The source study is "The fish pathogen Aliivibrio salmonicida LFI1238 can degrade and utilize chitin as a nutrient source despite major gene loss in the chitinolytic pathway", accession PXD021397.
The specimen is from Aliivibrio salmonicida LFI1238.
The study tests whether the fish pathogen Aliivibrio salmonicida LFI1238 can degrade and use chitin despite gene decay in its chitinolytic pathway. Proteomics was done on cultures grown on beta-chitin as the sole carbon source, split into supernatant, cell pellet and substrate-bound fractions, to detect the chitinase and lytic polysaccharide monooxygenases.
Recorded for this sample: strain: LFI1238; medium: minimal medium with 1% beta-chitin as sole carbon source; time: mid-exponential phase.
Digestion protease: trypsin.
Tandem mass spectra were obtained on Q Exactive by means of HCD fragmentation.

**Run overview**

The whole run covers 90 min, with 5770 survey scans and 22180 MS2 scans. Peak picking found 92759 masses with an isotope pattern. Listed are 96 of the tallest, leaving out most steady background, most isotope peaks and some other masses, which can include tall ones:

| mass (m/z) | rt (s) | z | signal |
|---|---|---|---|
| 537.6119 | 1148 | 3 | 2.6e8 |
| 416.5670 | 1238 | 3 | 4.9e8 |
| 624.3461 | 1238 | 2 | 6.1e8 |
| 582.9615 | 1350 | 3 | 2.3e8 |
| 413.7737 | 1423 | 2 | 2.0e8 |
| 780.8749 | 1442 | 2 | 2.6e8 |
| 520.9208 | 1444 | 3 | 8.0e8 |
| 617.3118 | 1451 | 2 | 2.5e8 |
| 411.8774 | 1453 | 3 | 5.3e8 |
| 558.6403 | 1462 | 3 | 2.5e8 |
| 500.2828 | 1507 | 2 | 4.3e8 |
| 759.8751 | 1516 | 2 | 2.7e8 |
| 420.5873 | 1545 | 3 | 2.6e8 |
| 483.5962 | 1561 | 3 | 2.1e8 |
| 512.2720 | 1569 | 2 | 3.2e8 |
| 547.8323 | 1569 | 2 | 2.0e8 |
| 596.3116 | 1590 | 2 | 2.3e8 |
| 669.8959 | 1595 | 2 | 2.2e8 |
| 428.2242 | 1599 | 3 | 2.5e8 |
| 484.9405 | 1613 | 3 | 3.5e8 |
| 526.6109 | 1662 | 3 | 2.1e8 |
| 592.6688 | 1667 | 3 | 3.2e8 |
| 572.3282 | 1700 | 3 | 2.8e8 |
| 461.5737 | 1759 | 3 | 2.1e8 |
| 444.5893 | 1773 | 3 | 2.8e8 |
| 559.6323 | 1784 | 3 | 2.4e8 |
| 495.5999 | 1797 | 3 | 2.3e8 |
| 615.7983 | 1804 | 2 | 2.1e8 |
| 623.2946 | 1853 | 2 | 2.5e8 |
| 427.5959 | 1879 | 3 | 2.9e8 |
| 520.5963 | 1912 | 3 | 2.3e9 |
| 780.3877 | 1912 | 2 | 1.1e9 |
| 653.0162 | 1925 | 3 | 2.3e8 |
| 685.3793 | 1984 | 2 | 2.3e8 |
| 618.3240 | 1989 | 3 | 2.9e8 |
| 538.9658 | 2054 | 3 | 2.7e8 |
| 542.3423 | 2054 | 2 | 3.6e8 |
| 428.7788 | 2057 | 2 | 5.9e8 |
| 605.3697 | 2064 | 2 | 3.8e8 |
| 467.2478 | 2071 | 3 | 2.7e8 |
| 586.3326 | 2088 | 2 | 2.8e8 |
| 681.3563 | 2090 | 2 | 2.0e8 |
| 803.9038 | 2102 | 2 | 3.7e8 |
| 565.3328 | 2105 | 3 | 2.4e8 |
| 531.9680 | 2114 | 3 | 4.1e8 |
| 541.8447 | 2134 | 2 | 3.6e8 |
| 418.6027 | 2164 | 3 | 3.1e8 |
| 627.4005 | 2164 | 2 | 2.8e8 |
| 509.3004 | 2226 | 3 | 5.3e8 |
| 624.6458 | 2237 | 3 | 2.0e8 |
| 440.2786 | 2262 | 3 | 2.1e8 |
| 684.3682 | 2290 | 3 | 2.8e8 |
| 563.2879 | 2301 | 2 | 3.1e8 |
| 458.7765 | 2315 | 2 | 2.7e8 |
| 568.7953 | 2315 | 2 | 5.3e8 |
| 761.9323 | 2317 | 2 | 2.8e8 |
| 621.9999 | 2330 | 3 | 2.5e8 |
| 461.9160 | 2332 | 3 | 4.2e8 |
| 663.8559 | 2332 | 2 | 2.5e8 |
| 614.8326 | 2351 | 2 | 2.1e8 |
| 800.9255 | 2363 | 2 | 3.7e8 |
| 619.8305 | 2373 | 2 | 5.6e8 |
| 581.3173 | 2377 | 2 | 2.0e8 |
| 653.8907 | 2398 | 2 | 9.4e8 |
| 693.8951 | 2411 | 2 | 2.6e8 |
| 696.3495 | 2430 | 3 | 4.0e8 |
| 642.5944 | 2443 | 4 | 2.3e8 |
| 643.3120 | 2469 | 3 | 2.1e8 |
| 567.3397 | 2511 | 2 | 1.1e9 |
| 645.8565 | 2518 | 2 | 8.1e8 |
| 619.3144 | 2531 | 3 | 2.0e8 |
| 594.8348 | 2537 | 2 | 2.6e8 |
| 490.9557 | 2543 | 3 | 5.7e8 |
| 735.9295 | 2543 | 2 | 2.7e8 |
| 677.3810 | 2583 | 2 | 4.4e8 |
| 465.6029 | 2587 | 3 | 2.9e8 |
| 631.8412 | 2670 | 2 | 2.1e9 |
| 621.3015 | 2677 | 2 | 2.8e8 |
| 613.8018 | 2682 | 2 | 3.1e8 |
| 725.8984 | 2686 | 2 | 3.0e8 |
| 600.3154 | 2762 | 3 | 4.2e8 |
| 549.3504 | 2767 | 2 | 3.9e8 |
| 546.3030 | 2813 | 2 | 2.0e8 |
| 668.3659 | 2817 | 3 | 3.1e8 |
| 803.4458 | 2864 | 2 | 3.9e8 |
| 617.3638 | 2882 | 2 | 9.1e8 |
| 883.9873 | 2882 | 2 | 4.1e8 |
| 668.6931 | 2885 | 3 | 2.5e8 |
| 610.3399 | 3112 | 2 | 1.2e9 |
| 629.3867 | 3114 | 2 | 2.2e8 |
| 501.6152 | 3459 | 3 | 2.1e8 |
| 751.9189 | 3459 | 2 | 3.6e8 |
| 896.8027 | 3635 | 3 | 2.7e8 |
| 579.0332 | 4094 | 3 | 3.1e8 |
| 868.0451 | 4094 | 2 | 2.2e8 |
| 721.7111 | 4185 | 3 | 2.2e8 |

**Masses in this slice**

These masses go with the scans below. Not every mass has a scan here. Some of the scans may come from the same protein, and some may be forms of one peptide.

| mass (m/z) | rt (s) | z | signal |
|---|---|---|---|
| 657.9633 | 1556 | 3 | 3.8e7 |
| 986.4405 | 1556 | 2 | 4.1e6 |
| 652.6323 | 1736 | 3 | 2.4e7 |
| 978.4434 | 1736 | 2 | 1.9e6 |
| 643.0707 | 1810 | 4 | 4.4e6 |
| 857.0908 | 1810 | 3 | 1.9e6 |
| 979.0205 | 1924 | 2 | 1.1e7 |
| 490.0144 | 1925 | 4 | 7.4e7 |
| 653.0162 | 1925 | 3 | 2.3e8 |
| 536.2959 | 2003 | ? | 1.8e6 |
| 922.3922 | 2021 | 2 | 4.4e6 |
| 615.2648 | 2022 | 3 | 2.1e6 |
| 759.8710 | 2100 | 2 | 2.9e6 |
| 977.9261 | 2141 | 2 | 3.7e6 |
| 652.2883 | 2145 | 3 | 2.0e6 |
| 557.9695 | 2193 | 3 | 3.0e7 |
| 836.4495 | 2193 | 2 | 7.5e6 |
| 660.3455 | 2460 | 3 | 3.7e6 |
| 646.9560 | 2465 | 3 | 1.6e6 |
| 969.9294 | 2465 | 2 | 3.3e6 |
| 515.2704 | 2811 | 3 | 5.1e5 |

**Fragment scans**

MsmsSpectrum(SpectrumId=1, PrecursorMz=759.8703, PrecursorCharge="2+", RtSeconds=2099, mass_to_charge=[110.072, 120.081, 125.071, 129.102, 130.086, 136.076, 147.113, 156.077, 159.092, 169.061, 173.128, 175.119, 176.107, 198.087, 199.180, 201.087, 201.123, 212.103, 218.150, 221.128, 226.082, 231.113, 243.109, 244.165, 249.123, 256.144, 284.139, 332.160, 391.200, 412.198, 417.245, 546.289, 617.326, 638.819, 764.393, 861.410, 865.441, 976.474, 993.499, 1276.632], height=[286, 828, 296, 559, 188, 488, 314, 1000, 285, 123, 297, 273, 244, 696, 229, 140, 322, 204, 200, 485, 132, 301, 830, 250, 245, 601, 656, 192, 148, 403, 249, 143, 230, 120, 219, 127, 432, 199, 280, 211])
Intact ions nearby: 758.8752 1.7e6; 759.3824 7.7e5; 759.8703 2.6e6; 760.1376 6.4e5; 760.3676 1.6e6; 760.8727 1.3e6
Peptide: (cam)-ANPWQTFAEAQAK, 0.60
From: 30S ribosomal protein S1 (rpsA, B6EIY0), if the peptide is right
Interpreted peaks: [(120.081, "imm F"), (129.102, "y1-H2O+"), (130.086, "y1-NH3+"), (147.113, "y1+"), (159.092, "imm W"), (201.123, "y2-NH3+"), (218.150, "y2+"), (226.082, "b2-NH3+"), (243.109, "b2+"), (412.198, "internal PWQ"), (417.245, "y4+"), (546.289, "y5+"), (617.326, "y6+"), (638.819, "y11++"), (764.393, "y7+"), (865.441, "y8+"), (976.474, "y9-NH3+"), (993.499, "y9+"), (1276.632, "y11+")]

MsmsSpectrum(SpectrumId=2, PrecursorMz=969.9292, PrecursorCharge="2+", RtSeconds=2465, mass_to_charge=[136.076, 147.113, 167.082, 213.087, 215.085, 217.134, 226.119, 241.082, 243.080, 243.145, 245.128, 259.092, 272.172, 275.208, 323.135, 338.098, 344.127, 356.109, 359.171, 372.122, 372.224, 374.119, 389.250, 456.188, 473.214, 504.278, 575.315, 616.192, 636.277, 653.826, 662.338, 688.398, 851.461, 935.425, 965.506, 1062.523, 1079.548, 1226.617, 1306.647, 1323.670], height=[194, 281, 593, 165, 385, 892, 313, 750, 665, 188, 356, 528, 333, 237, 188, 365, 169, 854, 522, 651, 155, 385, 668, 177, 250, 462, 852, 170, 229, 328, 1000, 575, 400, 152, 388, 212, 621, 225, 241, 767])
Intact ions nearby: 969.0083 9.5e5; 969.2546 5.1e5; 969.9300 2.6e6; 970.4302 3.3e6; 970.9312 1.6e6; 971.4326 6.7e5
Peptide: (pyro)-QMEEDPFNNYLADNKK, 0.99
From: 30S ribosomal protein S1 (rpsA, B6EIY0)
Interpreted peaks: [(136.076, "imm Y"), (147.113, "y1+"), (213.087, "internal DP"), (215.085, "a2+"), (217.134, "internal PF-CO"), (241.082, "internal EE-H2O"), (243.080, "b2+"), (243.145, "internal NK"), (245.128, "internal PF"), (259.092, "internal EE"), (275.208, "y2+"), (344.127, "a3+"), (356.109, "internal EED-H2O"), (359.171, "internal PFN"), (372.122, "b3+"), (372.224, "y3-NH3+"), (374.119, "internal EED"), (389.250, "y3+"), (473.214, "internal PFNN"), (504.278, "y4+"), (575.315, "y5+"), (616.192, "b5+"), (636.277, "internal PFNNY"), (653.826, "y11-NH3++"), (662.338, "y11++"), (688.398, "y6+"), (851.461, "y7+"), (965.506, "y8+"), (1062.523, "y9-NH3+"), (1079.548, "y9+"), (1226.617, "y10+"), (1306.647, "y11-NH3+"), (1323.670, "y11+")]

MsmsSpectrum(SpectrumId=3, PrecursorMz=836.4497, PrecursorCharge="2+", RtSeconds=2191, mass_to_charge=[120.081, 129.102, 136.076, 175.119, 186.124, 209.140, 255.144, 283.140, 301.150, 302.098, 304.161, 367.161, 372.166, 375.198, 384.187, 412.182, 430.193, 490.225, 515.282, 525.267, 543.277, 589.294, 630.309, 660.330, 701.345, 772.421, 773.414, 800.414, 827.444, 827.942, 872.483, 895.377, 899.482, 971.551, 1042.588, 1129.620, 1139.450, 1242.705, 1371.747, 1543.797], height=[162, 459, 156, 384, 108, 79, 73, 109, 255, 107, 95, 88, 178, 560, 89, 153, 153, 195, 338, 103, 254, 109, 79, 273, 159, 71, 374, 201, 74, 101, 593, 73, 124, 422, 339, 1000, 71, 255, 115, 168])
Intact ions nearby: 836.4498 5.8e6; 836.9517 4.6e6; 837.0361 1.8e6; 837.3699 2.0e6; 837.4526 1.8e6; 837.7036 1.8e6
Peptide: KGDEISAVVLAVDAER, 0.99
From: 30S ribosomal protein S1 (rpsA, B6EIY0)
Interpreted peaks: [(175.119, "y1+"), (186.124, "b2+"), (283.140, "b3-H2O+"), (301.150, "b3+"), (302.098, "internal GDE"), (304.161, "y2+"), (375.198, "y3+"), (412.182, "b4-H2O+"), (430.193, "b4+"), (490.225, "y4+"), (515.282, "a5+"), (525.267, "b5-H2O+"), (543.277, "b5+"), (589.294, "y5+"), (630.309, "b6+"), (660.330, "y6+"), (701.345, "b7+"), (772.421, "a8+"), (773.414, "y7+"), (800.414, "b8+"), (827.444, "parent-H2O++"), (827.942, "parent-NH3++"), (872.483, "y8+"), (899.482, "b9+"), (971.551, "y9+"), (1042.588, "y10+"), (1129.620, "y11+"), (1242.705, "y12+"), (1371.747, "y13+"), (1543.797, "y15+")]

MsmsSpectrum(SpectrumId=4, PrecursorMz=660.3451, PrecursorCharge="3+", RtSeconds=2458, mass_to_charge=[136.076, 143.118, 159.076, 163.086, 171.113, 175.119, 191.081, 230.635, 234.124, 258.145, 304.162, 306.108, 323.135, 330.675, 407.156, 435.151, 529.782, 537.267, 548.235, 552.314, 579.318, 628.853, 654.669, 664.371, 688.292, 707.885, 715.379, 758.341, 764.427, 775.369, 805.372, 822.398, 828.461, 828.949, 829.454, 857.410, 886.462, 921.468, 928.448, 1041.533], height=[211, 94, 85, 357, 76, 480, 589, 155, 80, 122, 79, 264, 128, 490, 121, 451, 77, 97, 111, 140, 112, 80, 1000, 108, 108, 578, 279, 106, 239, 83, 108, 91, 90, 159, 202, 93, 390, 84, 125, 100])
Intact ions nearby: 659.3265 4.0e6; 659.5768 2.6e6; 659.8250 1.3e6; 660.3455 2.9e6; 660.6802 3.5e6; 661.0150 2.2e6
Peptide: KGDEISAVVLAVDAERER, carrying a sodium ion in place of a proton (+21.982 Da) at an undetermined site, 0.90
From: 30S ribosomal protein S1 (rpsA, B6EIY0)
Interpreted peaks: [(143.118, "internal AV-CO"), (159.076, "internal SA"), (171.113, "internal AV"), (175.119, "y1+"), (230.635, "y3++"), (258.145, "internal SAV"), (304.162, "y2+"), (306.108, "b3-NH3+"), (323.135, "b3+"), (330.675, "y5++"), (435.151, "b4-NH3+"), (529.782, "y9++"), (548.235, "b5-NH3+"), (579.318, "y10++"), (628.853, "y11++"), (654.669, "parent-NH3+++"), (664.371, "y12++"), (707.885, "y13++"), (758.341, "y6-NH3+"), (764.427, "y14++"), (775.369, "y6+"), (805.372, "b8-NH3+"), (822.398, "b8+"), (828.949, "y15++"), (829.454, "y15++ isotope"), (857.410, "y7-NH3+"), (921.468, "b9+"), (928.448, "y8-NH3+"), (1041.533, "y9-NH3+")]

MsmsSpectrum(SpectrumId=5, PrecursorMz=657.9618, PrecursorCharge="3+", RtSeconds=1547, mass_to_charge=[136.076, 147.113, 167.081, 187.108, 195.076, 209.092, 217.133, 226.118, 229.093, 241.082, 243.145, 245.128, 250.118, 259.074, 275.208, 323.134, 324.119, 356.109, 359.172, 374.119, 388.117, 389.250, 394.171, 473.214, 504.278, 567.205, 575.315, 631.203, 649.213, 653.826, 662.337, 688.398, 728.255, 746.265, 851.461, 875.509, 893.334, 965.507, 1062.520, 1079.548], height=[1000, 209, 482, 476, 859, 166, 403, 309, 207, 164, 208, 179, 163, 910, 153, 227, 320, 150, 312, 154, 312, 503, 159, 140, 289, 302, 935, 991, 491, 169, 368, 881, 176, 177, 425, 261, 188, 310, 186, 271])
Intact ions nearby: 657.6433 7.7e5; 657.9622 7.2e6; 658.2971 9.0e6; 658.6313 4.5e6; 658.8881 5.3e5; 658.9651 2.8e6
Relative to scan 2, the neutral mass is about 33.02 Da heavier. Recurring here: that scan's y3+, y4+, y5+, y6+, y7+, y8+, y9+ and y11++. Shifted by that mass: scan 2's b5+ to 649.213.
Peptide: QM(ox)EEDPFNNYLADNKK, 0.99
From: 30S ribosomal protein S1 (rpsA, B6EIY0)
Interpreted peaks: [(136.076, "imm Y"), (147.113, "y1+"), (217.133, "internal PF-CO"), (229.093, "internal NN"), (243.145, "internal NK"), (245.128, "internal PF"), (259.074, "b2-NH3+"), (275.208, "y2+"), (356.109, "internal EED-H2O"), (359.172, "internal PFN"), (374.119, "internal EED"), (388.117, "b3-NH3+"), (389.250, "y3+"), (473.214, "internal PFNN"), (504.278, "y4+"), (575.315, "y5+"), (631.203, "b5-H2O+"), (649.213, "b5+"), (653.826, "y11-NH3++"), (662.337, "y11++"), (688.398, "y6+"), (728.255, "b6-H2O+"), (746.265, "b6+"), (851.461, "y7+"), (893.334, "b7+"), (965.507, "y8+"), (1062.520, "y9-NH3+"), (1079.548, "y9+")]

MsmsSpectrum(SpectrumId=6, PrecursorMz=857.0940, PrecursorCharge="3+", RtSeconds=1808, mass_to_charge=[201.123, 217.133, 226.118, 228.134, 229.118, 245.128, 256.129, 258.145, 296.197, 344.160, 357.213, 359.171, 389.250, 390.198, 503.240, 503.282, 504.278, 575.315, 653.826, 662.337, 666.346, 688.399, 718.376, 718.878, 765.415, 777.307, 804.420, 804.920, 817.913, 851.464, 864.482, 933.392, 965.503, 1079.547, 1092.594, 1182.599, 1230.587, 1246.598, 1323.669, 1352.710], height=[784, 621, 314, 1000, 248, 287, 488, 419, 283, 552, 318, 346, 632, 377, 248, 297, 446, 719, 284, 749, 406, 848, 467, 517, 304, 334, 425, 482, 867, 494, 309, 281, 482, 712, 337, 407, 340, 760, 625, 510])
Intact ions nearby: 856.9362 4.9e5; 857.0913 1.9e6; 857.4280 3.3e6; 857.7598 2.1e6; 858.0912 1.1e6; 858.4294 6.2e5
Against scan 5, the neutral mass is about 597.40 Da heavier. Recurring here: scan 5's y3+, y4+, y5+, y6+, y7+, y8+, y9+ and y11++. Shifted by that mass: that scan's b5+ to 1246.598 (b11+ here).
Peptide: ISLGVKQM(ox)EEDPFNNYLADNKK, 0.90
From: 30S ribosomal protein S1 (rpsA, B6EIY0)
Interpreted peaks: [(201.123, "b2+"), (217.133, "internal PF-CO"), (245.128, "internal PF"), (258.145, "internal SLG"), (296.197, "b3-H2O+"), (357.213, "internal SLGV"), (359.171, "internal PFN"), (389.250, "y3+"), (504.278, "y4+"), (575.315, "y5+"), (653.826, "y11-NH3++"), (662.337, "y11++"), (688.399, "y6+"), (851.464, "y7+"), (965.503, "y8+"), (1079.547, "y9+"), (1182.599, "b11-CH4SO+"), (1246.598, "b11+"), (1323.669, "y11+")]

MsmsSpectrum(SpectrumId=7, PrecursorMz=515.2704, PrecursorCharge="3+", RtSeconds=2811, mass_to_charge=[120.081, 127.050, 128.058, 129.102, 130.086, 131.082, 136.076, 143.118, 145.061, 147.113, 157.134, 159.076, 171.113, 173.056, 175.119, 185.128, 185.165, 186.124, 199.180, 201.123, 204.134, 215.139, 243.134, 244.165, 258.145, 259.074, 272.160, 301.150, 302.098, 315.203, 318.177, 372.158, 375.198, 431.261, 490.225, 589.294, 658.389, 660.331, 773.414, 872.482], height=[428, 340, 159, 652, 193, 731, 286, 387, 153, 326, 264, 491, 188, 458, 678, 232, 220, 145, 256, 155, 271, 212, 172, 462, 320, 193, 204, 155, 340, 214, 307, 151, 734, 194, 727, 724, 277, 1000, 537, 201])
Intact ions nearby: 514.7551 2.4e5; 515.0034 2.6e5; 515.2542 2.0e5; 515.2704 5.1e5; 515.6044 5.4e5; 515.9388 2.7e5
Compared with scan 3, this peptide measures about 128.10 Da lighter. The peaks in common include scan 3's y1+, y3+, y4+, y5+, y6+, y7+ and y8+. Moved by the same mass: scan 3's b3+ to 173.056 (b2+ here), b4+ to 302.098 (b3+ here).
Peptide: GDEISAVVLAVDAER, 0.99
From: 30S ribosomal protein S1 (rpsA, B6EIY0)
Interpreted peaks: [(145.061, "a2+"), (173.056, "b2+"), (175.119, "y1+"), (258.145, "internal SAV"), (272.160, "internal ISA"), (302.098, "b3+"), (375.198, "y3+"), (490.225, "y4+"), (589.294, "y5+"), (660.331, "y6+"), (773.414, "y7+"), (872.482, "y8+")]

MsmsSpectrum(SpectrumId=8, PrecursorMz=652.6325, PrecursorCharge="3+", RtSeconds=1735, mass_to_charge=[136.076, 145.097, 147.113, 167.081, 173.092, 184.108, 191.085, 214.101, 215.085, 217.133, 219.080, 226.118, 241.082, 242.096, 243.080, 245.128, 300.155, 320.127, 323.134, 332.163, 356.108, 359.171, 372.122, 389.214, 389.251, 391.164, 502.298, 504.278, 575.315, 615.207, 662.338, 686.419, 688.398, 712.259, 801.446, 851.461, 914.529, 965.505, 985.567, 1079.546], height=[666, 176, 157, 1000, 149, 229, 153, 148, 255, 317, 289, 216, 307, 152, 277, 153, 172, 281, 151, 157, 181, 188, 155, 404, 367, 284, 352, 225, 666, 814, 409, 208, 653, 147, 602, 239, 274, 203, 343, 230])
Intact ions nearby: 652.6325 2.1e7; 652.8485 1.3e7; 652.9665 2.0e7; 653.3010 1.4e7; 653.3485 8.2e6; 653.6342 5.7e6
Against scan 5, this peptide measures about 15.99 Da lighter. Shared peaks include scan 5's y3+, y4+, y5+, y6+, y7+, y8+, y9+ and y11++.
Peptide: QMEEDPFNNYLADNKK, 0.99
From: 30S ribosomal protein S1 (rpsA, B6EIY0)
Interpreted peaks: [(136.076, "imm Y"), (147.113, "y1+"), (217.133, "internal PF-CO"), (242.096, "b2-H2O+"), (243.080, "b2-NH3+"), (245.128, "internal PF"), (300.155, "internal LAD"), (359.171, "internal PFN"), (372.122, "b3-NH3+"), (389.251, "y3+"), (504.278, "y4+"), (575.315, "y5+"), (615.207, "b5-H2O+"), (662.338, "y11++"), (688.398, "y6+"), (712.259, "b6-H2O+"), (851.461, "y7+"), (965.505, "y8+"), (1079.546, "y9+")]
Probable second peptide in the scan: TAM(ox)AIDAIINQK, 2+, precursor 652.85. Ions: b2+ 173.092, b3+ 320.127, y3+ 389.214, b4+ 391.164, y4+ 502.298, y6+ 686.419, y7+ 801.446, y8+ 914.529, y9+ 985.567

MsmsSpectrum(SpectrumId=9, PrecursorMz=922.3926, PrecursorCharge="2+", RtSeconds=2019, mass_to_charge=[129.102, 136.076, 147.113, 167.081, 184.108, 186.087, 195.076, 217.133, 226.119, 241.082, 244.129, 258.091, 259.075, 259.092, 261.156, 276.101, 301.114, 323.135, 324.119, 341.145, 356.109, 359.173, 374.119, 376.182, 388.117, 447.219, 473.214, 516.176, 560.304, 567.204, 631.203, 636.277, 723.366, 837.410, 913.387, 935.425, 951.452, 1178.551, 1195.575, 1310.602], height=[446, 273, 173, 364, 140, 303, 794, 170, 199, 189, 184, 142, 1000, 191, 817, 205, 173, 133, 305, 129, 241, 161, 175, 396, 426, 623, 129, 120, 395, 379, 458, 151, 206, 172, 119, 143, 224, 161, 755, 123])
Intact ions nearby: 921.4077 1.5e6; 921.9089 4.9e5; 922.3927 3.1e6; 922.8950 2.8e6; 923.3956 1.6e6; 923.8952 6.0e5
Against scan 5, this peptide measures about 128.09 Da lighter. Shared peaks include scan 5's y1+. Moved by the same mass: scan 5's y3+ to 261.156 (y2+ here), y4+ to 376.182 (y3+ here), y5+ to 447.219 (y4+ here), y6+ to 560.304 (y5+ here), y7+ to 723.366 (y6+ here).
Peptide: QM(ox)EEDPFNNYLADNK, 0.99
From: 30S ribosomal protein S1 (rpsA, B6EIY0)
Interpreted peaks: [(129.102, "y1-H2O+"), (136.076, "imm Y"), (147.113, "y1+"), (241.082, "internal EE-H2O"), (244.129, "y2-NH3+"), (258.091, "b2-H2O+"), (259.075, "b2-NH3+"), (259.092, "internal EE"), (261.156, "y2+"), (276.101, "b2+"), (301.114, "internal ADN"), (341.145, "b3-CH4SO+"), (356.109, "internal EED-H2O"), (359.173, "internal PFN"), (374.119, "internal EED"), (376.182, "y3+"), (388.117, "b3-NH3+"), (447.219, "y4+"), (473.214, "internal PFNN"), (516.176, "b4-H2O+"), (560.304, "y5+"), (631.203, "b5-H2O+"), (636.277, "internal PFNNY"), (723.366, "y6+"), (837.410, "y7+"), (913.387, "parent-H2O++"), (951.452, "y8+"), (1178.551, "y10-NH3+"), (1195.575, "y10+"), (1310.602, "y11+")]

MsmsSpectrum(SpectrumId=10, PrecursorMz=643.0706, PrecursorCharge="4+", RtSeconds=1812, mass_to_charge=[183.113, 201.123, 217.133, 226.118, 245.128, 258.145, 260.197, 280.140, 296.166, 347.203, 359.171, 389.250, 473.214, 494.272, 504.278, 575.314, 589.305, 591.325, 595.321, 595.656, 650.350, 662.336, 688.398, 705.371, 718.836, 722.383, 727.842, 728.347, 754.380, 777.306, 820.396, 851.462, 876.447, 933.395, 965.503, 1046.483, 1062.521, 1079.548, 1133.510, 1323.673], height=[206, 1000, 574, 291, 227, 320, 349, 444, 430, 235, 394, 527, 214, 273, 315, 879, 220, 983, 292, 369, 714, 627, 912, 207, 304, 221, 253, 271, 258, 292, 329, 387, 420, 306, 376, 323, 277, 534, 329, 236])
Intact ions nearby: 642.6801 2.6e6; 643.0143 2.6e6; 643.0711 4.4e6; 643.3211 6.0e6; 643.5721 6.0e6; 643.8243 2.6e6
The same neutral mass as scan 6, at another charge and at about the same time. Recurring here: that scan's y4+, y5+, y6+, y7+, y8+, y9+, y11+ and y11++.
Peptide: ISLGVKQM(ox)EEDPFNNYLADNKK, 0.90
From: 30S ribosomal protein S1 (rpsA, B6EIY0)
Interpreted peaks: [(183.113, "b2-H2O+"), (201.123, "b2+"), (258.145, "internal SLG"), (359.171, "internal PFN"), (389.250, "y3+"), (473.214, "internal PFNN"), (504.278, "y4+"), (575.314, "y5+"), (662.336, "y11++"), (688.398, "y6+"), (851.462, "y7+"), (965.503, "y8+"), (1062.521, "y9-NH3+"), (1079.548, "y9+"), (1323.673, "y11+")]

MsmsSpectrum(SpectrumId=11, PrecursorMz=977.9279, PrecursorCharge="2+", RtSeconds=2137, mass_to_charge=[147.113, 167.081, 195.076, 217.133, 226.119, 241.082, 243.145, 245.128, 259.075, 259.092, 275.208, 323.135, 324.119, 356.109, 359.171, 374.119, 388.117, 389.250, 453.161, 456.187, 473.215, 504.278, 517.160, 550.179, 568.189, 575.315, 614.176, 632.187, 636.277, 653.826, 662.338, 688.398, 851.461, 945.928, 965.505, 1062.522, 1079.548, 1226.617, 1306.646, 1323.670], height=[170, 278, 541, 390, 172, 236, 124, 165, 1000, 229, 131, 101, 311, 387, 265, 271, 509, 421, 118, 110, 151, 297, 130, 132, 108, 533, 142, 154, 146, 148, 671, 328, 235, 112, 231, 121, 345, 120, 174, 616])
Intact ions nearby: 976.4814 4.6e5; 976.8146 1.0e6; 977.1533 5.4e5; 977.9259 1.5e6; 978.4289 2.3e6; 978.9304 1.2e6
Against scan 2, the neutral mass is about 16.00 Da heavier. The peaks in common include scan 2's y5+, y6+, y7+, y8+, y9+, y10+, y11+ and y11++. Moved by the same mass: that scan's b2+ to 259.075, b3+ to 388.117, b5+ to 632.187.
Peptide: (pyro)-QM(ox)EEDPFNNYLADNKK, 0.99
From: 30S ribosomal protein S1 (rpsA, B6EIY0)
Interpreted peaks: [(147.113, "y1+"), (195.076, "b2-CH4SO+"), (217.133, "internal PF-CO"), (241.082, "internal EE-H2O"), (243.145, "internal NK"), (245.128, "internal PF"), (259.075, "b2+"), (259.092, "internal EE"), (275.208, "y2+"), (324.119, "b3-CH4SO+"), (356.109, "internal EED-H2O"), (359.171, "internal PFN"), (374.119, "internal EED"), (388.117, "b3+"), (389.250, "y3+"), (453.161, "b4-CH4SO+"), (473.215, "internal PFNN"), (504.278, "y4+"), (517.160, "b4+"), (568.189, "b5-CH4SO+"), (575.315, "y5+"), (614.176, "b5-H2O+"), (632.187, "b5+"), (636.277, "internal PFNNY"), (653.826, "y11-NH3++"), (662.338, "y11++"), (688.398, "y6+"), (851.461, "y7+"), (945.928, "parent-CH4SO++"), (965.505, "y8+"), (1062.522, "y9-NH3+"), (1079.548, "y9+"), (1226.617, "y10+"), (1306.646, "y11-NH3+"), (1323.670, "y11+")]

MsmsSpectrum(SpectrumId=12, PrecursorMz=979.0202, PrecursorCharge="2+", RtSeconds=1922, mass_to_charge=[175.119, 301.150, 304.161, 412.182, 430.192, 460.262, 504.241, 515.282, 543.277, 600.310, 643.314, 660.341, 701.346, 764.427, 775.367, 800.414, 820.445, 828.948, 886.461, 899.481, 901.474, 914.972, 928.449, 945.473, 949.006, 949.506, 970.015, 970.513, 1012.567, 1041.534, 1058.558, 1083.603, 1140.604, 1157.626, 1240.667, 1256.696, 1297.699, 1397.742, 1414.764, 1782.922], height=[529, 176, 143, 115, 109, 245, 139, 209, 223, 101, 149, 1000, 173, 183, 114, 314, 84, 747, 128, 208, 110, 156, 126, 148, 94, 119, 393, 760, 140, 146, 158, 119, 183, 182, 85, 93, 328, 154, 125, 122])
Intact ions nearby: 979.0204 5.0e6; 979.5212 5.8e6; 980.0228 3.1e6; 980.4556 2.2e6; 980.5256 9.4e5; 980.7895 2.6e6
Against scan 4, this peptide measures about 21.99 Da lighter. Shared peaks include scan 4's y1+, y2+, y6+, y14++ and y15++. Shifted by that mass: scan 4's b3+ to 301.150, b8+ to 800.414, b9+ to 899.481.
Peptide: KGDEISAVVLAVDAERER, 0.99
From: 30S ribosomal protein S1 (rpsA, B6EIY0)
Interpreted peaks: [(175.119, "y1+"), (301.150, "b3+"), (304.161, "y2+"), (412.182, "b4-H2O+"), (430.192, "b4+"), (460.262, "y3+"), (515.282, "a5+"), (543.277, "b5+"), (643.314, "y5-NH3+"), (660.341, "y5+"), (701.346, "b7+"), (764.427, "y14++"), (775.367, "y6+"), (800.414, "b8+"), (828.948, "y15++"), (886.461, "y16++"), (899.481, "b9+"), (914.972, "y17++"), (928.449, "y8-NH3+"), (945.473, "y8+"), (970.015, "parent-H2O++"), (970.513, "parent-NH3++"), (1012.567, "b10+"), (1041.534, "y9-NH3+"), (1058.558, "y9+"), (1083.603, "b11+"), (1140.604, "y10-NH3+"), (1157.626, "y10+"), (1256.696, "y11+"), (1297.699, "b13+"), (1397.742, "y13-NH3+"), (1414.764, "y13+"), (1782.922, "b17+")]

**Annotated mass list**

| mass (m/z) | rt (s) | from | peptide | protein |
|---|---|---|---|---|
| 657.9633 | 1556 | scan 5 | QM(ox)EEDPFNNYLADNKK | rpsA |
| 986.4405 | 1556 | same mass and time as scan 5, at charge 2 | QM(ox)EEDPFNNYLADNKK | rpsA |
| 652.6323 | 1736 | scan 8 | QMEEDPFNNYLADNKK | rpsA |
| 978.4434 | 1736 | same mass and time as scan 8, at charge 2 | QMEEDPFNNYLADNKK | rpsA |
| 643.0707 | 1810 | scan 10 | ISLGVKQM(ox)EEDPFNNYLADNKK | rpsA |
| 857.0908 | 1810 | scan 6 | ISLGVKQM(ox)EEDPFNNYLADNKK | rpsA |
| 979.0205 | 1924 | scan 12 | KGDEISAVVLAVDAERER | rpsA |
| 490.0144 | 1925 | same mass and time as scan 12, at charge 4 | KGDEISAVVLAVDAERER | rpsA |
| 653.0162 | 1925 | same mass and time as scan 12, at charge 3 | KGDEISAVVLAVDAERER | rpsA |
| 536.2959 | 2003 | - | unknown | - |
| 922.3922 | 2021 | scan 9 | QM(ox)EEDPFNNYLADNK | rpsA |
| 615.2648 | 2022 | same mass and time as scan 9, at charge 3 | QM(ox)EEDPFNNYLADNK | rpsA |
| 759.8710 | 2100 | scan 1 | (cam)-ANPWQTFAEAQAK (uncertain) | rpsA, if the peptide is right |
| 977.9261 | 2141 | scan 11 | (pyro)-QM(ox)EEDPFNNYLADNKK | rpsA |
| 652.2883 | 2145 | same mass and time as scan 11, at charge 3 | (pyro)-QM(ox)EEDPFNNYLADNKK | rpsA |
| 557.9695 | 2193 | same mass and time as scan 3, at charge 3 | KGDEISAVVLAVDAER | rpsA |
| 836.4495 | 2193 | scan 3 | KGDEISAVVLAVDAER | rpsA |
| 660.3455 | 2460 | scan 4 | KGDEISAVVLAVDAERER, carrying a sodium ion in place of a proton (+21.982 Da) at an undetermined site | rpsA |
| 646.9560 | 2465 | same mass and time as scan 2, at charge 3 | (pyro)-QMEEDPFNNYLADNKK | rpsA |
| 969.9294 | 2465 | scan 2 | (pyro)-QMEEDPFNNYLADNKK | rpsA |
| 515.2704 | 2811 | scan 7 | GDEISAVVLAVDAER | rpsA |

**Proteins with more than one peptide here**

- Scans 2, 3, 4, 5, 6, 7, 8, 9, 10, 11 and 12: 6 peptides of 30S ribosomal protein S1 (rpsA, B6EIY0). These scans cover residues 411-450 of its 557 residues. Scan 1 may belong here too.